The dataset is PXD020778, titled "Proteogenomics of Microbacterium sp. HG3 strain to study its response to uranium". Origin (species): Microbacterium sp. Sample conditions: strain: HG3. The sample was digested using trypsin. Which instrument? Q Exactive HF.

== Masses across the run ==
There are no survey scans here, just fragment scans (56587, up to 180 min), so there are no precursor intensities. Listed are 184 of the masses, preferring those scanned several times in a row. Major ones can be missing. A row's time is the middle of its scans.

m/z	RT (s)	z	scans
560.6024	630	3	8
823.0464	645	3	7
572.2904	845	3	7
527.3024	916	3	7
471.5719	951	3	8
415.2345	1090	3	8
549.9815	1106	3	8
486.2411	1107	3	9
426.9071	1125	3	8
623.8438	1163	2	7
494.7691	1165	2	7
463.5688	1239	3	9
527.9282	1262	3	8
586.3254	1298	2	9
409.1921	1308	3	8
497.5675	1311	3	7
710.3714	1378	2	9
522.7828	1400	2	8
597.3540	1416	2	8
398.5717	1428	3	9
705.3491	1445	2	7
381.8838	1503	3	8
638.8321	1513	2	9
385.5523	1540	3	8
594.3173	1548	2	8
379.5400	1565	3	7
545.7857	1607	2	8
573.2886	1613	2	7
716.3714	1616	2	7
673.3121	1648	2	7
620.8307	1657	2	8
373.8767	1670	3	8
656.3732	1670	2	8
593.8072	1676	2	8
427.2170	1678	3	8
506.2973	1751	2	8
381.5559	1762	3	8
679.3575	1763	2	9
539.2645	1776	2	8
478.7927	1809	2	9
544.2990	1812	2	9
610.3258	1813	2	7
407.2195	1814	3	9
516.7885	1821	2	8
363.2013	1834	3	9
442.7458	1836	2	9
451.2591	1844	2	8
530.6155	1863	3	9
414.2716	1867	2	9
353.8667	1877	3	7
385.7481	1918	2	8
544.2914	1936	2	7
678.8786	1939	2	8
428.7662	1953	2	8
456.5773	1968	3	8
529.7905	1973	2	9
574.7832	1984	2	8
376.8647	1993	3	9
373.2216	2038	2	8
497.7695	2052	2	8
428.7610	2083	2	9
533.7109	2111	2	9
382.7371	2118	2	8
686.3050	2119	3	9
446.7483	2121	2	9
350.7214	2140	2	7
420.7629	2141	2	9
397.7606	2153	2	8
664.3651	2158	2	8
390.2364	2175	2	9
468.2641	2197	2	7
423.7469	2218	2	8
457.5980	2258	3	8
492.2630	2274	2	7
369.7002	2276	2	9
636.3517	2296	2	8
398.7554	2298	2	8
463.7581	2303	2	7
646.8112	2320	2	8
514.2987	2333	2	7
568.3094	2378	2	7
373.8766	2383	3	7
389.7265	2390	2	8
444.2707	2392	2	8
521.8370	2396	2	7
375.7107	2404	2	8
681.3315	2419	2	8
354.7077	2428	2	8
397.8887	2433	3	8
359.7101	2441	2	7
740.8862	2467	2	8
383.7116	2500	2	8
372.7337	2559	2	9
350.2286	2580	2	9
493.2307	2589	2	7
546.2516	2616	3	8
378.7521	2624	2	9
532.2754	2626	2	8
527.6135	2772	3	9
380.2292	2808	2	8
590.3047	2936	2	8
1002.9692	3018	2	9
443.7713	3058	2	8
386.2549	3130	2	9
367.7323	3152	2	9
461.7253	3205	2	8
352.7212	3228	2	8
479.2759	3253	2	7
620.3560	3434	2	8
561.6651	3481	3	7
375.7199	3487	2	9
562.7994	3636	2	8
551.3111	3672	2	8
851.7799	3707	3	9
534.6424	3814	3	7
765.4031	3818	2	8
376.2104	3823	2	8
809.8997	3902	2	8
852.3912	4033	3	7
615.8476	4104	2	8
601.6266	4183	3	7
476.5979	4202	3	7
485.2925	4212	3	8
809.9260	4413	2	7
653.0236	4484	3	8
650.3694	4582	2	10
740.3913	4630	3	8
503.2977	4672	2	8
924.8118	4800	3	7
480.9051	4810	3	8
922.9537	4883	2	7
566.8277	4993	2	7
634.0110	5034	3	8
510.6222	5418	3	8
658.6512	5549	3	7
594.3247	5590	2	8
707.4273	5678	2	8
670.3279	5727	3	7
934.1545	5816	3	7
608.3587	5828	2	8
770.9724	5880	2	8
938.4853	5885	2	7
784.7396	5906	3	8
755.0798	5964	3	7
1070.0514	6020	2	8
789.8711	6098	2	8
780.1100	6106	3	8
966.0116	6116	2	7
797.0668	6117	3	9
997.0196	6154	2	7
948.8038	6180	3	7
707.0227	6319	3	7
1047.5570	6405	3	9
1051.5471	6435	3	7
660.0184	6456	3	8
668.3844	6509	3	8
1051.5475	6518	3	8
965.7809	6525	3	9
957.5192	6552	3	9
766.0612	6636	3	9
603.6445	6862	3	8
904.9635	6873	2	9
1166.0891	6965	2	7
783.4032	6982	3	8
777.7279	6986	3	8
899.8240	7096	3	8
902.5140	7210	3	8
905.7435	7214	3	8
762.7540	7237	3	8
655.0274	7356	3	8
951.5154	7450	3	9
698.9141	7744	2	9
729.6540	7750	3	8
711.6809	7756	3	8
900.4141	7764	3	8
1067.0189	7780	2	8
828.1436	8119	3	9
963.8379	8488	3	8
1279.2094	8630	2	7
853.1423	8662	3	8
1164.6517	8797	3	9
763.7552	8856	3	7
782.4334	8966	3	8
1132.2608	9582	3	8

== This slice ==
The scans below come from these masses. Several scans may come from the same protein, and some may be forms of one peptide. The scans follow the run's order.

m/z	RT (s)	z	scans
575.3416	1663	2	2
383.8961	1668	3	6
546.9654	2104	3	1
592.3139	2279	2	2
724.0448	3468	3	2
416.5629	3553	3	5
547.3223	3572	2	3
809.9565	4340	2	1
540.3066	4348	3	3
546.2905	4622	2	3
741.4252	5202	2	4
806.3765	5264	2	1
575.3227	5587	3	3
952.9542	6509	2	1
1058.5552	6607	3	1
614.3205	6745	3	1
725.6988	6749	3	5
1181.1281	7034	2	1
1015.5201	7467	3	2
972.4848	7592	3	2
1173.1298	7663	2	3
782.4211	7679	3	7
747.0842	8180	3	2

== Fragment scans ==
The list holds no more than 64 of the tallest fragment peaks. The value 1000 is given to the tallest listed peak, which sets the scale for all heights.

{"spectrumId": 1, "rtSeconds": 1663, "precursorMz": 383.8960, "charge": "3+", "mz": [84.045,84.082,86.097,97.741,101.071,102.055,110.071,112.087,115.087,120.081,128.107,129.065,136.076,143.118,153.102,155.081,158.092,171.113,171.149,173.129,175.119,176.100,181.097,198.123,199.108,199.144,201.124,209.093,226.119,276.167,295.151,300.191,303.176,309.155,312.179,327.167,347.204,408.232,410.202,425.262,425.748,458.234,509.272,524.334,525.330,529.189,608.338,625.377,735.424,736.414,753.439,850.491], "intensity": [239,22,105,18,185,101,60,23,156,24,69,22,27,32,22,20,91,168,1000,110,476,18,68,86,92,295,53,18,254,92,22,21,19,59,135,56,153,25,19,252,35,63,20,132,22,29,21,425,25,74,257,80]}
Peaks accounted for: 84.045: Q-17 immonium | 86.097: L/I immonium | 101.071: Q immonium | 110.071: H immonium | 112.087: R-17 immonium | 158.092: y1-17 | 171.113: TP-28 internal | 171.149: a2 | 173.129: VT-28 internal | 175.119: y1 | 181.097: TP-18 internal | 198.123: PQ-28 internal | 199.108: TP internal | 199.144: b2 | 201.124: VT internal | 226.119: PQ internal | 295.151: y2-17 | 300.191: b3 | 309.155: TPQ-18 internal | 312.179: y2 | 327.167: TPQ internal | 408.232: y3-17 | 425.262: y3 | 425.748: y7^2 | 524.334: y4 | 608.338: b6-18 | 625.377: y5 | 735.424: y6-18 | 736.414: y6-17 | 753.439: y6 | 850.491: y7
Shortlist:
* VVTPQTVLHR	confident

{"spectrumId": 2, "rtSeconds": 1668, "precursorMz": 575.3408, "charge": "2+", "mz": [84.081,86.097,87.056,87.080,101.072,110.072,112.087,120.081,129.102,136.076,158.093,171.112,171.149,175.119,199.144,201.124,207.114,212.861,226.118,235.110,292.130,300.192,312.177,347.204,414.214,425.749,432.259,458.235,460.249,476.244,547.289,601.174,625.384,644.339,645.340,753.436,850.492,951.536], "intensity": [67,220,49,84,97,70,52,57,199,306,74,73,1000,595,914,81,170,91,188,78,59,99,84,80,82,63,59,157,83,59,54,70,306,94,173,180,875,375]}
The same neutral mass as scan 1, at another charge and at about the same time. Shared peaks include that scan's b2, b3, y1, y2, y5, y6, y7 and y7^2.
Peaks accounted for: 86.097: L/I immonium | 101.072: Q immonium | 110.072: H immonium | 112.087: R-17 immonium | 158.093: y1-17 | 171.149: a2 | 175.119: y1 | 199.144: b2 | 201.124: VT internal | 226.118: PQ internal | 300.192: b3 | 312.177: y2 | 425.749: y7^2 | 625.384: y5 | 753.436: y6 | 850.492: y7 | 951.536: y8
Shortlist:
* VVTPQTVLHR	confident

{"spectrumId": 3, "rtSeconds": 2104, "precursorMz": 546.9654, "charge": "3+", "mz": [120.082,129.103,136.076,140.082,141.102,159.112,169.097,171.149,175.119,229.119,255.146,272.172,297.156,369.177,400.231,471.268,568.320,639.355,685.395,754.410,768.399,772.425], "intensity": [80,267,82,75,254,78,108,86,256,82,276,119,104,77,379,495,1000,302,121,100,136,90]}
Peaks accounted for: 141.102: AP-28 internal | 169.097: AP internal | 175.119: y1 | 229.119: VE internal | 255.146: y2-17 | 272.172: y2 | 297.156: APAG internal | 369.177: EAPA internal | 400.231: y4 | 471.268: y5 | 568.320: y6 | 639.355: y7 | 685.395: b7 | 754.410: b8-18 | 768.399: y8 | 772.425: b8
Shortlist:
* KDVSLAASVEAPAGAPR	confident

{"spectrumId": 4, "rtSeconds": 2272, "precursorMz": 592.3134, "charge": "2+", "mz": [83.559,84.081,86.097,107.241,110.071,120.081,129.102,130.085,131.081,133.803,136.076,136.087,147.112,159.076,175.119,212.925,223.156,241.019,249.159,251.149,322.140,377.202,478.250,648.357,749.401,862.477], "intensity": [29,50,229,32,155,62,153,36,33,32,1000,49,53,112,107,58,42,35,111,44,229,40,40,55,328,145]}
Peaks accounted for: 84.081: K-17 immonium | 86.097: L/I immonium | 129.102: y1-18 | 130.085: y1-17 | 131.081: a2 | 136.076: Y immonium | 147.112: y1 | 159.076: b2 | 322.140: b3 | 377.202: y3 | 478.250: y4 | 648.357: y6 | 749.401: y7
Shortlist:
* TGYITGITTEK	confident

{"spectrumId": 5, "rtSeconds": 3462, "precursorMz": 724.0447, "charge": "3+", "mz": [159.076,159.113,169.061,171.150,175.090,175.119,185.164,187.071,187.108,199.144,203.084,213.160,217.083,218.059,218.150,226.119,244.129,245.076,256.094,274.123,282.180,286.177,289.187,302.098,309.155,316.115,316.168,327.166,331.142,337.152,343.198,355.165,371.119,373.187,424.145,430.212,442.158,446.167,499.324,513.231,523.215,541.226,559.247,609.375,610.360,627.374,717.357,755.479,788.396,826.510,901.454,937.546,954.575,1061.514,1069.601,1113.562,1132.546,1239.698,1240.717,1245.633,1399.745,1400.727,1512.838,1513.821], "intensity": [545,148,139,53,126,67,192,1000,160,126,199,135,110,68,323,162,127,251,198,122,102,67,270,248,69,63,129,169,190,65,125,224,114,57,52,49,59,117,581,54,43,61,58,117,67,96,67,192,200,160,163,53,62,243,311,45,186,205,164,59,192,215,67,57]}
Peaks accounted for: 159.076: a2 | 159.113: SV-28 internal | 169.061: b2-18 | 171.150: VV-28 internal | 185.164: VI-28 internal | 187.071: b2 | 187.108: SV internal | 199.144: VV internal | 213.160: VI internal | 217.083: DE-28 internal | 218.059: C(cam)G internal | 218.150: y2 | 226.119: QP internal | 244.129: GSV internal | 245.076: DE internal | 274.123: IC(cam) internal | 282.180: PLA internal | 286.177: SVV internal | 289.187: y3 | 302.098: DEG internal | 316.115: b3 | 331.142: IC(cam)G internal | 343.198: GSVV internal | 430.212: VIC(cam)G internal | 442.158: b5-18 | 446.167: C(cam)GID internal | 499.324: y5 | 541.226: b6-18 | 559.247: b6 | 610.360: y6-17 | 627.374: y6 | 755.479: y7 | 826.510: y8 | 937.546: y9-17 | 954.575: y9 | 1069.601: y10 | 1239.698: y12 | 1399.745: y13 | 1512.838: y14
Shortlist:
* ADEGSVVIC(cam)GIDQAKQPLAAK	confident

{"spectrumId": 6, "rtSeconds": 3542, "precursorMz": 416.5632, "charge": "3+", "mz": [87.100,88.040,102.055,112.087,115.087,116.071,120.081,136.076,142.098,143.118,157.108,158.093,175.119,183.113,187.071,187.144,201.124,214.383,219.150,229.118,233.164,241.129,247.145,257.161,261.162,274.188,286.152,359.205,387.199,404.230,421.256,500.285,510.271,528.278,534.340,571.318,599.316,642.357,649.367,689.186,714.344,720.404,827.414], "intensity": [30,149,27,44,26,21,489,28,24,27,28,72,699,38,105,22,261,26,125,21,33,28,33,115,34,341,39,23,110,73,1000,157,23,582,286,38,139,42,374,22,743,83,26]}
Peaks accounted for: 88.040: D immonium | 102.055: E immonium | 112.087: R-17 immonium | 120.081: F immonium | 157.108: y1-18 | 158.093: y1-17 | 175.119: y1 | 187.071: AD internal | 201.124: DI-28 internal | 219.150: FV-28 internal | 229.118: DI internal | 233.164: IF-28 internal | 247.145: FV internal | 257.161: y2-17 | 261.162: IF internal | 274.188: y2 | 286.152: b2 | 387.199: a3 | 404.230: y3-17 | 421.256: y3 | 500.285: a4 | 510.271: b4-18 | 528.278: b4 | 534.340: y4 | 571.318: a5 | 599.316: b5 | 649.367: y5 | 714.344: b6 | 720.404: y6
Shortlist:
* REELADIFVR	confident
Source protein: Succinate-semialdehyde dehydrogenase (MLI01_04300, A0A4Y4B152, Microbacterium maritypicum)

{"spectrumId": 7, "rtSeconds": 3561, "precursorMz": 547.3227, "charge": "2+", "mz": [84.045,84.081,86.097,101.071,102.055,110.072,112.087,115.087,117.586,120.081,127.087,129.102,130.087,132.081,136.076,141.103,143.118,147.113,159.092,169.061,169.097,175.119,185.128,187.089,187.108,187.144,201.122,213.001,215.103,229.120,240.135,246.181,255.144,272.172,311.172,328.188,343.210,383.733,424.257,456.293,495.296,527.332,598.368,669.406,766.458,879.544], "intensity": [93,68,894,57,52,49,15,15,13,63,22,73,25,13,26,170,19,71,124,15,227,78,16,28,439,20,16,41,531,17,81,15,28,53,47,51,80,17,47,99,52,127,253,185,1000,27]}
Peaks accounted for: 86.097: L/I immonium | 112.087: R-17 immonium | 141.103: PA-28 internal | 169.097: PA internal | 175.119: y1 | 185.128: AL internal | 187.108: a2 | 215.103: b2 | 240.135: PAA internal | 255.144: y2-17 | 272.172: y2 | 311.172: PAAA internal | 328.188: b3 | 343.210: y3 | 383.733: y8^2 | 424.257: PAAAL internal | 456.293: y4 | 495.296: PAAALA internal | 527.332: y5 | 598.368: y6 | 669.406: y7 | 766.458: y8 | 879.544: y9
Shortlist:
* DVIPAAALAPR	confident

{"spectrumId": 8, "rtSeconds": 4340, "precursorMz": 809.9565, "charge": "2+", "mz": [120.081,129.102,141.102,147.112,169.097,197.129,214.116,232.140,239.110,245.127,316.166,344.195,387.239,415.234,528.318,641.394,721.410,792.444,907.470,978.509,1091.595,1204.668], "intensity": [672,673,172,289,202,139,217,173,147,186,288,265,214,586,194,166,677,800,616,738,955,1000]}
Peaks accounted for: 120.081: F immonium | 141.102: a2 | 169.097: b2 | 197.129: PV internal | 232.140: y2 | 245.127: PF internal | 316.166: b3 | 344.195: PFV internal | 387.239: a4 | 415.234: b4 | 528.318: b5 | 641.394: b6 | 721.410: y7 | 792.444: y8 | 907.470: y9 | 978.509: y10 | 1091.595: y11 | 1204.668: y12
Shortlist:
* APFVLLADAPVGHVGR	confident

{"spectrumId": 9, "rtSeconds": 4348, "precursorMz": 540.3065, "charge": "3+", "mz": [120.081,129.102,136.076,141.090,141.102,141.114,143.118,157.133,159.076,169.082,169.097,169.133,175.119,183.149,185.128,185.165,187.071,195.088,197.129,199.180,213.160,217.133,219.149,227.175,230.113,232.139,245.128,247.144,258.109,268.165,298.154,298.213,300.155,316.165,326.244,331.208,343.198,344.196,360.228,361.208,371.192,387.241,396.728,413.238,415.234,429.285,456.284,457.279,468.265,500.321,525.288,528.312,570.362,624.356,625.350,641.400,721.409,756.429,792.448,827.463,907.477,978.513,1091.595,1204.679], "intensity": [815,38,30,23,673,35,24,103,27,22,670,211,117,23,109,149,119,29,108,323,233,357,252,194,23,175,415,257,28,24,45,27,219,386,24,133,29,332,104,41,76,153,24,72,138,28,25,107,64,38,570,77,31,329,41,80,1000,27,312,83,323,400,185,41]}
Same neutral mass as scan 8, at another charge and at about the same time. The peaks in common include scan 8's b6, y2, y7, y8, y9, y10, y11 and y12.
Peaks accounted for: 120.081: F immonium | 141.102: a2 | 157.133: LA-28 internal | 159.076: AD-28 internal | 169.097: b2 | 169.133: PV-28 internal | 175.119: y1 | 185.128: LA internal | 185.165: VL-28 internal | 187.071: AD internal | 195.088: GH internal | 197.129: PV internal | 199.180: LL-28 internal | 213.160: VL internal | 217.133: PF-28 internal | 219.149: FV-28 internal | 227.175: LL internal | 232.139: y2 | 245.128: PF internal | 247.144: FV internal | 258.109: ADA internal | 268.165: APV internal | 298.154: b3-18 | 298.213: LLA internal | 300.155: LAD internal | 316.165: b3 | 326.244: VLL internal | 331.208: y3 | 344.196: PFV internal | 360.228: FVL internal | 361.208: y7^2 | 371.192: LADA internal | 387.241: a4 | 396.728: y8^2 | 413.238: LLAD internal | 415.234: b4 | 457.279: PFVL internal | 468.265: y4 | 500.321: a5 | 525.288: y5 | 528.312: b5 | 570.362: PFVLL internal | 624.356: y6 | 641.400: b6 | 721.409: y7 | 792.448: y8 | 827.463: b8 | 907.477: y9 | 978.513: y10 | 1091.595: y11 | 1204.679: y12
Shortlist:
* APFVLLADAPVGHVGR	confident

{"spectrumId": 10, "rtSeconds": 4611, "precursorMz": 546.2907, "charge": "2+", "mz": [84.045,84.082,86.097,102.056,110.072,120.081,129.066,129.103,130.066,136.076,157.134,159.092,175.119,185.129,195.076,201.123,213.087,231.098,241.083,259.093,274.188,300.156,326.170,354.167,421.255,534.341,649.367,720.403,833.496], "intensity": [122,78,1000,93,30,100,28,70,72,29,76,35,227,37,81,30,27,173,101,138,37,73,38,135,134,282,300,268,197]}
Compared with scan 6, the neutral mass is about 156.10 Da lighter. Recurring here: scan 6's y1, y2, y3, y4, y5 and y6.
Peaks accounted for: 84.045: E-18 immonium | 86.097: L/I immonium | 102.056: a1 | 120.081: F immonium | 157.134: LA-28 internal | 175.119: y1 | 185.129: LA internal | 231.098: a2 | 241.083: b2-18 | 259.093: b2 | 274.188: y2 | 300.156: LAD internal | 354.167: b3-18 | 421.255: y3 | 534.341: y4 | 649.367: y5 | 720.403: y6 | 833.496: y7
Shortlist:
* EELADIFVR	confident
Source protein: Succinate-semialdehyde dehydrogenase (MLI01_04300, A0A4Y4B152, Microbacterium maritypicum)

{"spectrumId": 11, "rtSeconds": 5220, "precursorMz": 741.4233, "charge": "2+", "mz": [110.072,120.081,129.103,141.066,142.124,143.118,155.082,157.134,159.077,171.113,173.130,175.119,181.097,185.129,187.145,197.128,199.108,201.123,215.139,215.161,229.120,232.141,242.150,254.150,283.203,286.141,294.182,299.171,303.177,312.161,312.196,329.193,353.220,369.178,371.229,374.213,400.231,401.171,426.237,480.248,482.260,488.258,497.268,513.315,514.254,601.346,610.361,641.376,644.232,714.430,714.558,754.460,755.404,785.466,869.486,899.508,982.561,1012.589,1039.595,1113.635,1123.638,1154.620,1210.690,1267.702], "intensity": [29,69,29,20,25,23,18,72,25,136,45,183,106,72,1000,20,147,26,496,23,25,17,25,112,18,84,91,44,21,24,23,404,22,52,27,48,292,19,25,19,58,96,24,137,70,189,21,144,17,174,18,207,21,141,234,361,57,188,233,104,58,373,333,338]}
Peaks accounted for: 143.118: GL-28 internal | 155.082: PG internal | 157.134: IA-28 internal | 171.113: GL internal | 175.119: y1 | 185.129: IA internal | 187.145: a2 | 197.128: b2-18 | 201.123: ID-28 internal | 215.139: b2 | 229.120: ID internal | 232.141: y2 | 242.150: LQ internal | 286.141: IDG internal | 329.193: y3 | 400.231: y4 | 426.237: y8-18^2 | 482.260: b5-18 | 513.315: y5 | 641.376: y6 | 754.460: y7 | 869.486: y8 | 982.561: y9 | 1039.595: y10 | 1154.620: y11 | 1267.702: y12
Shortlist:
* TIIDGLDLQIAPGR	confident
Source protein: ABC transporter ATP-binding protein (NMQ05_01610, A0ACD4B6V6, Microbacterium maritypicum)
Likely also present: ASLPTLNALINAGAR, 2+, precursor 741.42. Ions: 159.077: b2 | 303.177: y3 | 374.213: y4 | 488.258: y5 | 601.346: y6 | 714.430: y7 | 785.466: y8 | 899.508: y9 | 1012.589: y10 | 1113.635: y11 | 1210.690: y12

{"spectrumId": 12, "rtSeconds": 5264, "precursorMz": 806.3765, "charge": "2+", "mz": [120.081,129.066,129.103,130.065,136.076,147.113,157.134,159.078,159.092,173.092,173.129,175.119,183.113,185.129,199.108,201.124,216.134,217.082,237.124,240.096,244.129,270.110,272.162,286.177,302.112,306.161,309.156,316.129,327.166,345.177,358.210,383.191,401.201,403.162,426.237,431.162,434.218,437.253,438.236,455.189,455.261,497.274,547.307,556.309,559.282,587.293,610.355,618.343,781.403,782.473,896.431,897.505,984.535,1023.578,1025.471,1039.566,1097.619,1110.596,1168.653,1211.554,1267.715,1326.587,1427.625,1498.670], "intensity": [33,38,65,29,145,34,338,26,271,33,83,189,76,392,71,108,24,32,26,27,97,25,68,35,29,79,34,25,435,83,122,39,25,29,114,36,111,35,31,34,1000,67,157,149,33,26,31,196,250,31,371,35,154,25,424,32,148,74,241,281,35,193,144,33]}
Peaks accounted for: 136.076: Y immonium | 157.134: a2 | 159.092: W immonium | 173.092: AT internal | 175.119: y1 | 185.129: b2 | 217.082: TD internal | 286.177: b3 | 302.112: DW internal | 306.161: y2 | 316.129: WE internal | 383.191: b4-18 | 401.201: b4 | 403.162: TDW internal | 434.218: y3 | 547.307: y4 | 587.293: b5 | 618.343: y5 | 781.403: y6 | 896.431: y7 | 1025.471: y8 | 1211.554: y9 | 1326.587: y10 | 1427.625: y11 | 1498.670: y12
Shortlist:
* LATDWEDYALQMR	confident
Source protein: tRNA (guanine-N(7)-)-methyltransferase (trmB, A0AAJ5V6S3, Microbacterium maritypicum)
Likely also present: SGVTVALSDILTPPNK, 2+, precursor 806.45. Ions: 147.113: y1 | 244.129: b3 | 345.177: b4 | 358.210: y3 | 455.261: y4 | 556.309: y5 | 782.473: y7 | 897.505: y8 | 984.535: y9 | 1097.619: y10 | 1168.653: y11

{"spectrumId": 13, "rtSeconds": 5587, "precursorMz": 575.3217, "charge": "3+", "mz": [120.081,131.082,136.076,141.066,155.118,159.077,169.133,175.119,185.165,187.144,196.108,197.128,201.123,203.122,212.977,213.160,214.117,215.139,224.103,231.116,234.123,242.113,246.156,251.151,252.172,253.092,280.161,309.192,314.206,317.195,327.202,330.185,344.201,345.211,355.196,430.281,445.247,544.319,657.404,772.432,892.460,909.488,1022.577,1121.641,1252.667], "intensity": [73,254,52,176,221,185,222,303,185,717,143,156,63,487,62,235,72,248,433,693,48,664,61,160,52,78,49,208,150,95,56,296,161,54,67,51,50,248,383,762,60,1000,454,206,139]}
Peaks accounted for: 131.082: a2 | 141.066: b2-18 | 159.077: b2 | 175.119: y1 | 185.165: IV-28 internal | 187.144: TI-28 internal | 197.128: TI-18 internal | 203.122: VM-28 internal | 213.160: IV internal | 215.139: TI internal | 231.116: VM internal | 242.113: b3-18 | 246.156: y2 | 251.151: LH internal | 253.092: HD internal | 314.206: TIV internal | 317.195: y3 | 330.185: VMV internal | 344.201: IVM internal | 355.196: b4-18 | 430.281: y4 | 445.247: TIVM internal | 544.319: y5 | 657.404: y6 | 772.432: y7 | 892.460: y8-17 | 909.488: y8 | 1022.577: y9 | 1121.641: y10 | 1252.667: y11
Shortlist:
* GTTIVMVLHDLNLAAR	confident
Source protein: ABC transporter ATP-binding protein (NMQ05_01610, A0ACD4B6V6, Microbacterium maritypicum)

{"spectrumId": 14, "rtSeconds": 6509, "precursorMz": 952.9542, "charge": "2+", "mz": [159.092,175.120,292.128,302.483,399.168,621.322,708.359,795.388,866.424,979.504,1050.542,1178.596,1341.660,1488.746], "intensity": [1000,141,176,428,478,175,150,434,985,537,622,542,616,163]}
Peaks accounted for: 159.092: W immonium | 175.120: y1 | 292.128: YQ internal | 399.168: b3-18 | 621.322: y5 | 708.359: y6 | 795.388: y7 | 866.424: y8 | 979.504: y9 | 1050.542: y10 | 1178.596: y11 | 1341.660: y12 | 1488.746: y13
Shortlist:
* ETWFYQAIASSPAMFR	confident

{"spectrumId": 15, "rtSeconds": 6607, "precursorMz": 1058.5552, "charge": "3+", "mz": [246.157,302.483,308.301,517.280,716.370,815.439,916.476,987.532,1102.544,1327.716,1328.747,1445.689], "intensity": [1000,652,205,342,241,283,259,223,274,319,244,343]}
Peaks accounted for: 246.157: y2 | 517.280: y5 | 716.370: y7 | 815.439: y8 | 916.476: y9 | 987.532: y10 | 1102.544: y11 | 1327.716: b13 | 1445.689: y14
Shortlist:
* KVALELGGSDPFIVLSTDDLDATVQAGVDAR as its M+1 isotope	probable
Source protein: Succinate-semialdehyde dehydrogenase (MLI01_04300, A0A4Y4B152, Microbacterium maritypicum)

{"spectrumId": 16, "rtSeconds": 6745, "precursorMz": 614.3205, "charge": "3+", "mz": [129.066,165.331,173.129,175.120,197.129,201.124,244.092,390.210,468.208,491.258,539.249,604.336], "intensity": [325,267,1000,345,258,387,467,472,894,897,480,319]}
Peaks accounted for: 129.066: GA internal | 175.120: y1 | 197.129: a2 | 244.092: DQ internal | 390.210: y4 | 468.208: b4 | 491.258: y5 | 539.249: b5 | 604.336: y6
Shortlist:
* (pyro)-QIDQAVEQGATLLTGGTR	probable
Source protein: Succinate-semialdehyde dehydrogenase (MLI01_04300, A0A4Y4B152, Microbacterium maritypicum)

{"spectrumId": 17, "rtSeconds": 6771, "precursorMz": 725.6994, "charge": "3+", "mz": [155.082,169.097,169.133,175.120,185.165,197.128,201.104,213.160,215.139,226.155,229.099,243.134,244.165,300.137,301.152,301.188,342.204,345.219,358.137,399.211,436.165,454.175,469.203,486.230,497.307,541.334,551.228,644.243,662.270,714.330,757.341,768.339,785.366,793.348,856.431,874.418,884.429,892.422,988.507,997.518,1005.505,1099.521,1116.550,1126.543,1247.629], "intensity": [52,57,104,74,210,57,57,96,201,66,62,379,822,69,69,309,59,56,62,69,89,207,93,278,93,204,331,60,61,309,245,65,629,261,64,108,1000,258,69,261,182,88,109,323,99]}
Peaks accounted for: none
Shortlist: no peptide assigned

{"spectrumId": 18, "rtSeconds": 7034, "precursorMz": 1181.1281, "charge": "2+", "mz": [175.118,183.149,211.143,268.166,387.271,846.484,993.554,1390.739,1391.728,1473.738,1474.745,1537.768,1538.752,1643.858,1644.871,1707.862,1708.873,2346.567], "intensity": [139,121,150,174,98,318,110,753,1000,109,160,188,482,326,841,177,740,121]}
Peaks accounted for: 175.118: y1 | 268.166: LGP internal | 387.271: y3 | 846.484: y7 | 993.554: y8 | 1390.739: y11 | 1537.768: y12 | 1707.862: y14
Shortlist:
* SSLGPLVGIM(ox)PWNFPAYQIVR	probable
Source protein: Succinate-semialdehyde dehydrogenase (MLI01_04300, A0A4Y4B152, Microbacterium maritypicum)

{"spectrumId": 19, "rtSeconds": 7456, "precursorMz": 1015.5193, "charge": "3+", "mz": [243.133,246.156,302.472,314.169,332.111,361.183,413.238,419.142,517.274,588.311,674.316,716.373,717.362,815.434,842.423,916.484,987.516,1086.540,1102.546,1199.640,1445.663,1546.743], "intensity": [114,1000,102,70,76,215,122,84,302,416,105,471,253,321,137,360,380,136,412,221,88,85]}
Peaks accounted for: 243.133: LE internal | 246.156: y2 | 314.169: ALE internal | 332.111: TDD internal | 361.183: y3 | 413.238: b4 | 419.142: STDD internal | 517.274: y5 | 588.311: y6 | 716.373: y7 | 815.434: y8 | 842.423: b9 | 916.484: y9 | 987.516: y10 | 1086.540: b11 | 1102.546: y11 | 1199.640: b12 | 1445.663: y14 | 1546.743: y15
Shortlist:
* VALELGGSDPFIVLSTDDLDATVQAGVDAR	confident
Source protein: Succinate-semialdehyde dehydrogenase (MLI01_04300, A0A4Y4B152, Microbacterium maritypicum)

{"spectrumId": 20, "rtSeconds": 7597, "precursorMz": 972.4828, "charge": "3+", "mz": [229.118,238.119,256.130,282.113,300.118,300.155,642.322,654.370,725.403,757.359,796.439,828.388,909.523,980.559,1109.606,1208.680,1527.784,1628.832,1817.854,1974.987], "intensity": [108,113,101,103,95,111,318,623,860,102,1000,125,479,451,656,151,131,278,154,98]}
Peaks accounted for: 229.118: ID internal | 238.119: PSA-18 internal | 256.130: PSA internal | 300.118: DPS internal | 300.155: b3 | 642.322: PSASWI internal | 654.370: y6 | 725.403: y7 | 796.439: y8 | 828.388: b8 | 909.523: y9 | 980.559: y10 | 1109.606: y11 | 1208.680: y12 | 1527.784: y15 | 1628.832: y16 | 1974.987: y20
Shortlist:
* AIDPSASWISAGMTGDFVEAIAAGATHLR	likely
* AVEPSASWISAGMTGDFVEAIAAGATHLR	unlikely
More than one sequence is compatible with the scan.

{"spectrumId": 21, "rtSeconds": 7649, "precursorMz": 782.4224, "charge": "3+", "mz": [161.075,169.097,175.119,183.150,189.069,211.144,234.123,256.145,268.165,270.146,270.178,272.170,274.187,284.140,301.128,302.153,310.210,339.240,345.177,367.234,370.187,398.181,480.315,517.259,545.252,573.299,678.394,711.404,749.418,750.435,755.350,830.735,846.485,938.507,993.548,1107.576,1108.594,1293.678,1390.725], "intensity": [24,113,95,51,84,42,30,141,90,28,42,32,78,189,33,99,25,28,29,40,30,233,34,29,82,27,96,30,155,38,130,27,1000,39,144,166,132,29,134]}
Against scan 18, this peptide measures about 16.00 Da lighter. Shared peaks include scan 18's y1, y7, y8 and y11.
Peaks accounted for: 169.097: PA internal | 175.119: y1 | 183.150: PL-28 internal | 211.144: PL internal | 256.145: PW-28 internal | 268.165: LGP internal | 270.146: b3-18 | 274.187: y2 | 284.140: PW internal | 301.128: WN internal | 302.153: GIM internal | 310.210: PLV internal | 345.177: b4 | 367.234: GPLV internal | 398.181: PWN internal | 480.315: PLVGI internal | 545.252: PWNF internal | 573.299: PAYQI internal | 678.394: y5 | 711.404: b8 | 749.418: y6 | 846.485: y7 | 993.548: y8 | 1107.576: y9 | 1293.678: y10 | 1390.725: y11
Shortlist:
* SSLGPLVGIMPWNFPAYQIVR	confident
Source protein: Succinate-semialdehyde dehydrogenase (MLI01_04300, A0A4Y4B152, Microbacterium maritypicum)

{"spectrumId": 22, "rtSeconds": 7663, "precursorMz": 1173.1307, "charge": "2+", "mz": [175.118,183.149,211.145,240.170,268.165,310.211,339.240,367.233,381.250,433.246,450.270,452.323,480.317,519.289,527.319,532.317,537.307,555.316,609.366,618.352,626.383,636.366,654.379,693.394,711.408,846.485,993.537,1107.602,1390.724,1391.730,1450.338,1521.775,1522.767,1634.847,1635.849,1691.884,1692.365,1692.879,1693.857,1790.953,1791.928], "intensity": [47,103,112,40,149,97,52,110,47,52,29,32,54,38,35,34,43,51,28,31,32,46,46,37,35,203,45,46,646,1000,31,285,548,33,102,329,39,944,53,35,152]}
The same neutral mass as scan 21, at another charge and at about the same time. Recurring here: that scan's b8, y1, y7, y8 and y11.
Peaks accounted for: 175.118: y1 | 268.165: LGP internal | 310.211: PLV internal | 367.233: GPLV internal | 381.250: LGPL internal | 480.317: PLVGI internal | 527.319: a6 | 537.307: b6-18 | 555.316: b6 | 636.366: b7-18 | 654.379: b7 | 693.394: b8-18 | 711.408: b8 | 846.485: y7 | 993.537: y8 | 1107.602: y9 | 1390.724: y11 | 1391.730: y11+i | 1521.775: y12 | 1634.847: y13 | 1691.884: y14 | 1790.953: y15
Shortlist:
* SSLGPLVGIMPWNFPAYQIVR	probable
Source protein: Succinate-semialdehyde dehydrogenase (MLI01_04300, A0A4Y4B152, Microbacterium maritypicum)

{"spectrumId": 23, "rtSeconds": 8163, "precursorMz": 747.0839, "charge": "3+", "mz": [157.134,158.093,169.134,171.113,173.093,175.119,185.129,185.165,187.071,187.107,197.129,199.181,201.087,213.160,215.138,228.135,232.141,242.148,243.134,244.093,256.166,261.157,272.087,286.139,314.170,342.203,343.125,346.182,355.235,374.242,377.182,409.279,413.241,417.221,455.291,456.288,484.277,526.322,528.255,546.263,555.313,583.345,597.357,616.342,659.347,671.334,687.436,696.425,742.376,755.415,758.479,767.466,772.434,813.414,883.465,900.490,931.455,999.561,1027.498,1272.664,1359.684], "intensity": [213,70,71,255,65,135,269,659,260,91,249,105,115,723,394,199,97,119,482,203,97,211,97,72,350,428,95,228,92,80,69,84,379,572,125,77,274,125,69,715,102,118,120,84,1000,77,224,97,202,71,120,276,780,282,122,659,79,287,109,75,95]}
Peaks accounted for: 157.134: AI-28 internal | 158.093: y1-17 | 171.113: AV internal | 173.093: EA-28 internal | 175.119: y1 | 185.129: AI internal | 185.165: a2 | 201.087: EA internal | 213.160: b2 | 215.138: LE-28 internal | 228.135: VQ internal | 232.141: y2 | 242.148: QI internal | 243.134: LE internal | 256.166: AIA internal | 314.170: LEA internal | 342.203: b3 | 346.182: y3 | 355.235: QII internal | 413.241: b4 | 417.221: y4 | 484.277: QIIE internal | 526.322: b5 | 528.255: y5-18 | 546.263: y5 | 597.357: b6 | 659.347: y6 | 671.334: y13-18^2 | 696.425: b7 | 755.415: y7-17 | 767.466: b8 | 772.434: y7 | 883.465: y8-17 | 900.490: y8 | 999.561: y9 | 1272.664: y12 | 1359.684: y13
Shortlist:
* VLEAIAVALSDSAVQIIEANGR	confident
Likely also present: AGFTPGTDIALGLDVAATEFFK, 3+, precursor 747.72. Ions: 377.182: b4 | 742.376: y6 | 813.414: y7 | 931.455: b10

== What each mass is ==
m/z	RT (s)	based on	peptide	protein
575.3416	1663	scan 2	VVTPQTVLHR	-
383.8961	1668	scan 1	VVTPQTVLHR	-
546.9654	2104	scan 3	KDVSLAASVEAPAGAPR	-
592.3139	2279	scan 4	TGYITGITTEK	-
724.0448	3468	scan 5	ADEGSVVIC(cam)GIDQAKQPLAAK	-
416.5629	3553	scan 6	REELADIFVR	Succinate-semialdehyde dehydrogenase (A0A4Y4B152)
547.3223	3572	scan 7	DVIPAAALAPR	-
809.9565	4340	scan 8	APFVLLADAPVGHVGR	-
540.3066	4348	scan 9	APFVLLADAPVGHVGR	-
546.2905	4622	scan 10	EELADIFVR	Succinate-semialdehyde dehydrogenase (A0A4Y4B152)
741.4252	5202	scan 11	TIIDGLDLQIAPGR	ABC transporter ATP-binding protein (A0ACD4B6V6)
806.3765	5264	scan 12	LATDWEDYALQMR	trmB
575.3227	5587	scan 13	GTTIVMVLHDLNLAAR	ABC transporter ATP-binding protein (A0ACD4B6V6)
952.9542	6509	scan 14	ETWFYQAIASSPAMFR	-
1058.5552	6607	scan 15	KVALELGGSDPFIVLSTDDLDATVQAGVDAR as its M+1 isotope	Succinate-semialdehyde dehydrogenase (A0A4Y4B152)
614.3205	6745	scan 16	(pyro)-QIDQAVEQGATLLTGGTR	Succinate-semialdehyde dehydrogenase (A0A4Y4B152)
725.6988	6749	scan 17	no label	-
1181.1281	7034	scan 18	SSLGPLVGIM(ox)PWNFPAYQIVR	Succinate-semialdehyde dehydrogenase (A0A4Y4B152)
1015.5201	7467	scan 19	VALELGGSDPFIVLSTDDLDATVQAGVDAR	Succinate-semialdehyde dehydrogenase (A0A4Y4B152)
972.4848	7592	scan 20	AIDPSASWISAGMTGDFVEAIAAGATHLR (uncertain)	-
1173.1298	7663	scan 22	SSLGPLVGIMPWNFPAYQIVR	Succinate-semialdehyde dehydrogenase (A0A4Y4B152)
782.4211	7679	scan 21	SSLGPLVGIMPWNFPAYQIVR	Succinate-semialdehyde dehydrogenase (A0A4Y4B152)
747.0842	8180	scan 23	VLEAIAVALSDSAVQIIEANGR	-

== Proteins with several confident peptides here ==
- Scans 6, 10, 15, 16, 18, 19, 21 and 22: 6 peptides of Succinate-semialdehyde dehydrogenase (MLI01_04300, A0A4Y4B152, Microbacterium maritypicum). These scans cover residues 64-73, 122-142, 227-257 and 319-336 of its 454 residues.
- Scans 11 and 13: 2 peptides of ABC transporter ATP-binding protein (NMQ05_01610, A0ACD4B6V6, Microbacterium maritypicum). These scans cover residues 20-33 and 193-208 of its 266 residues.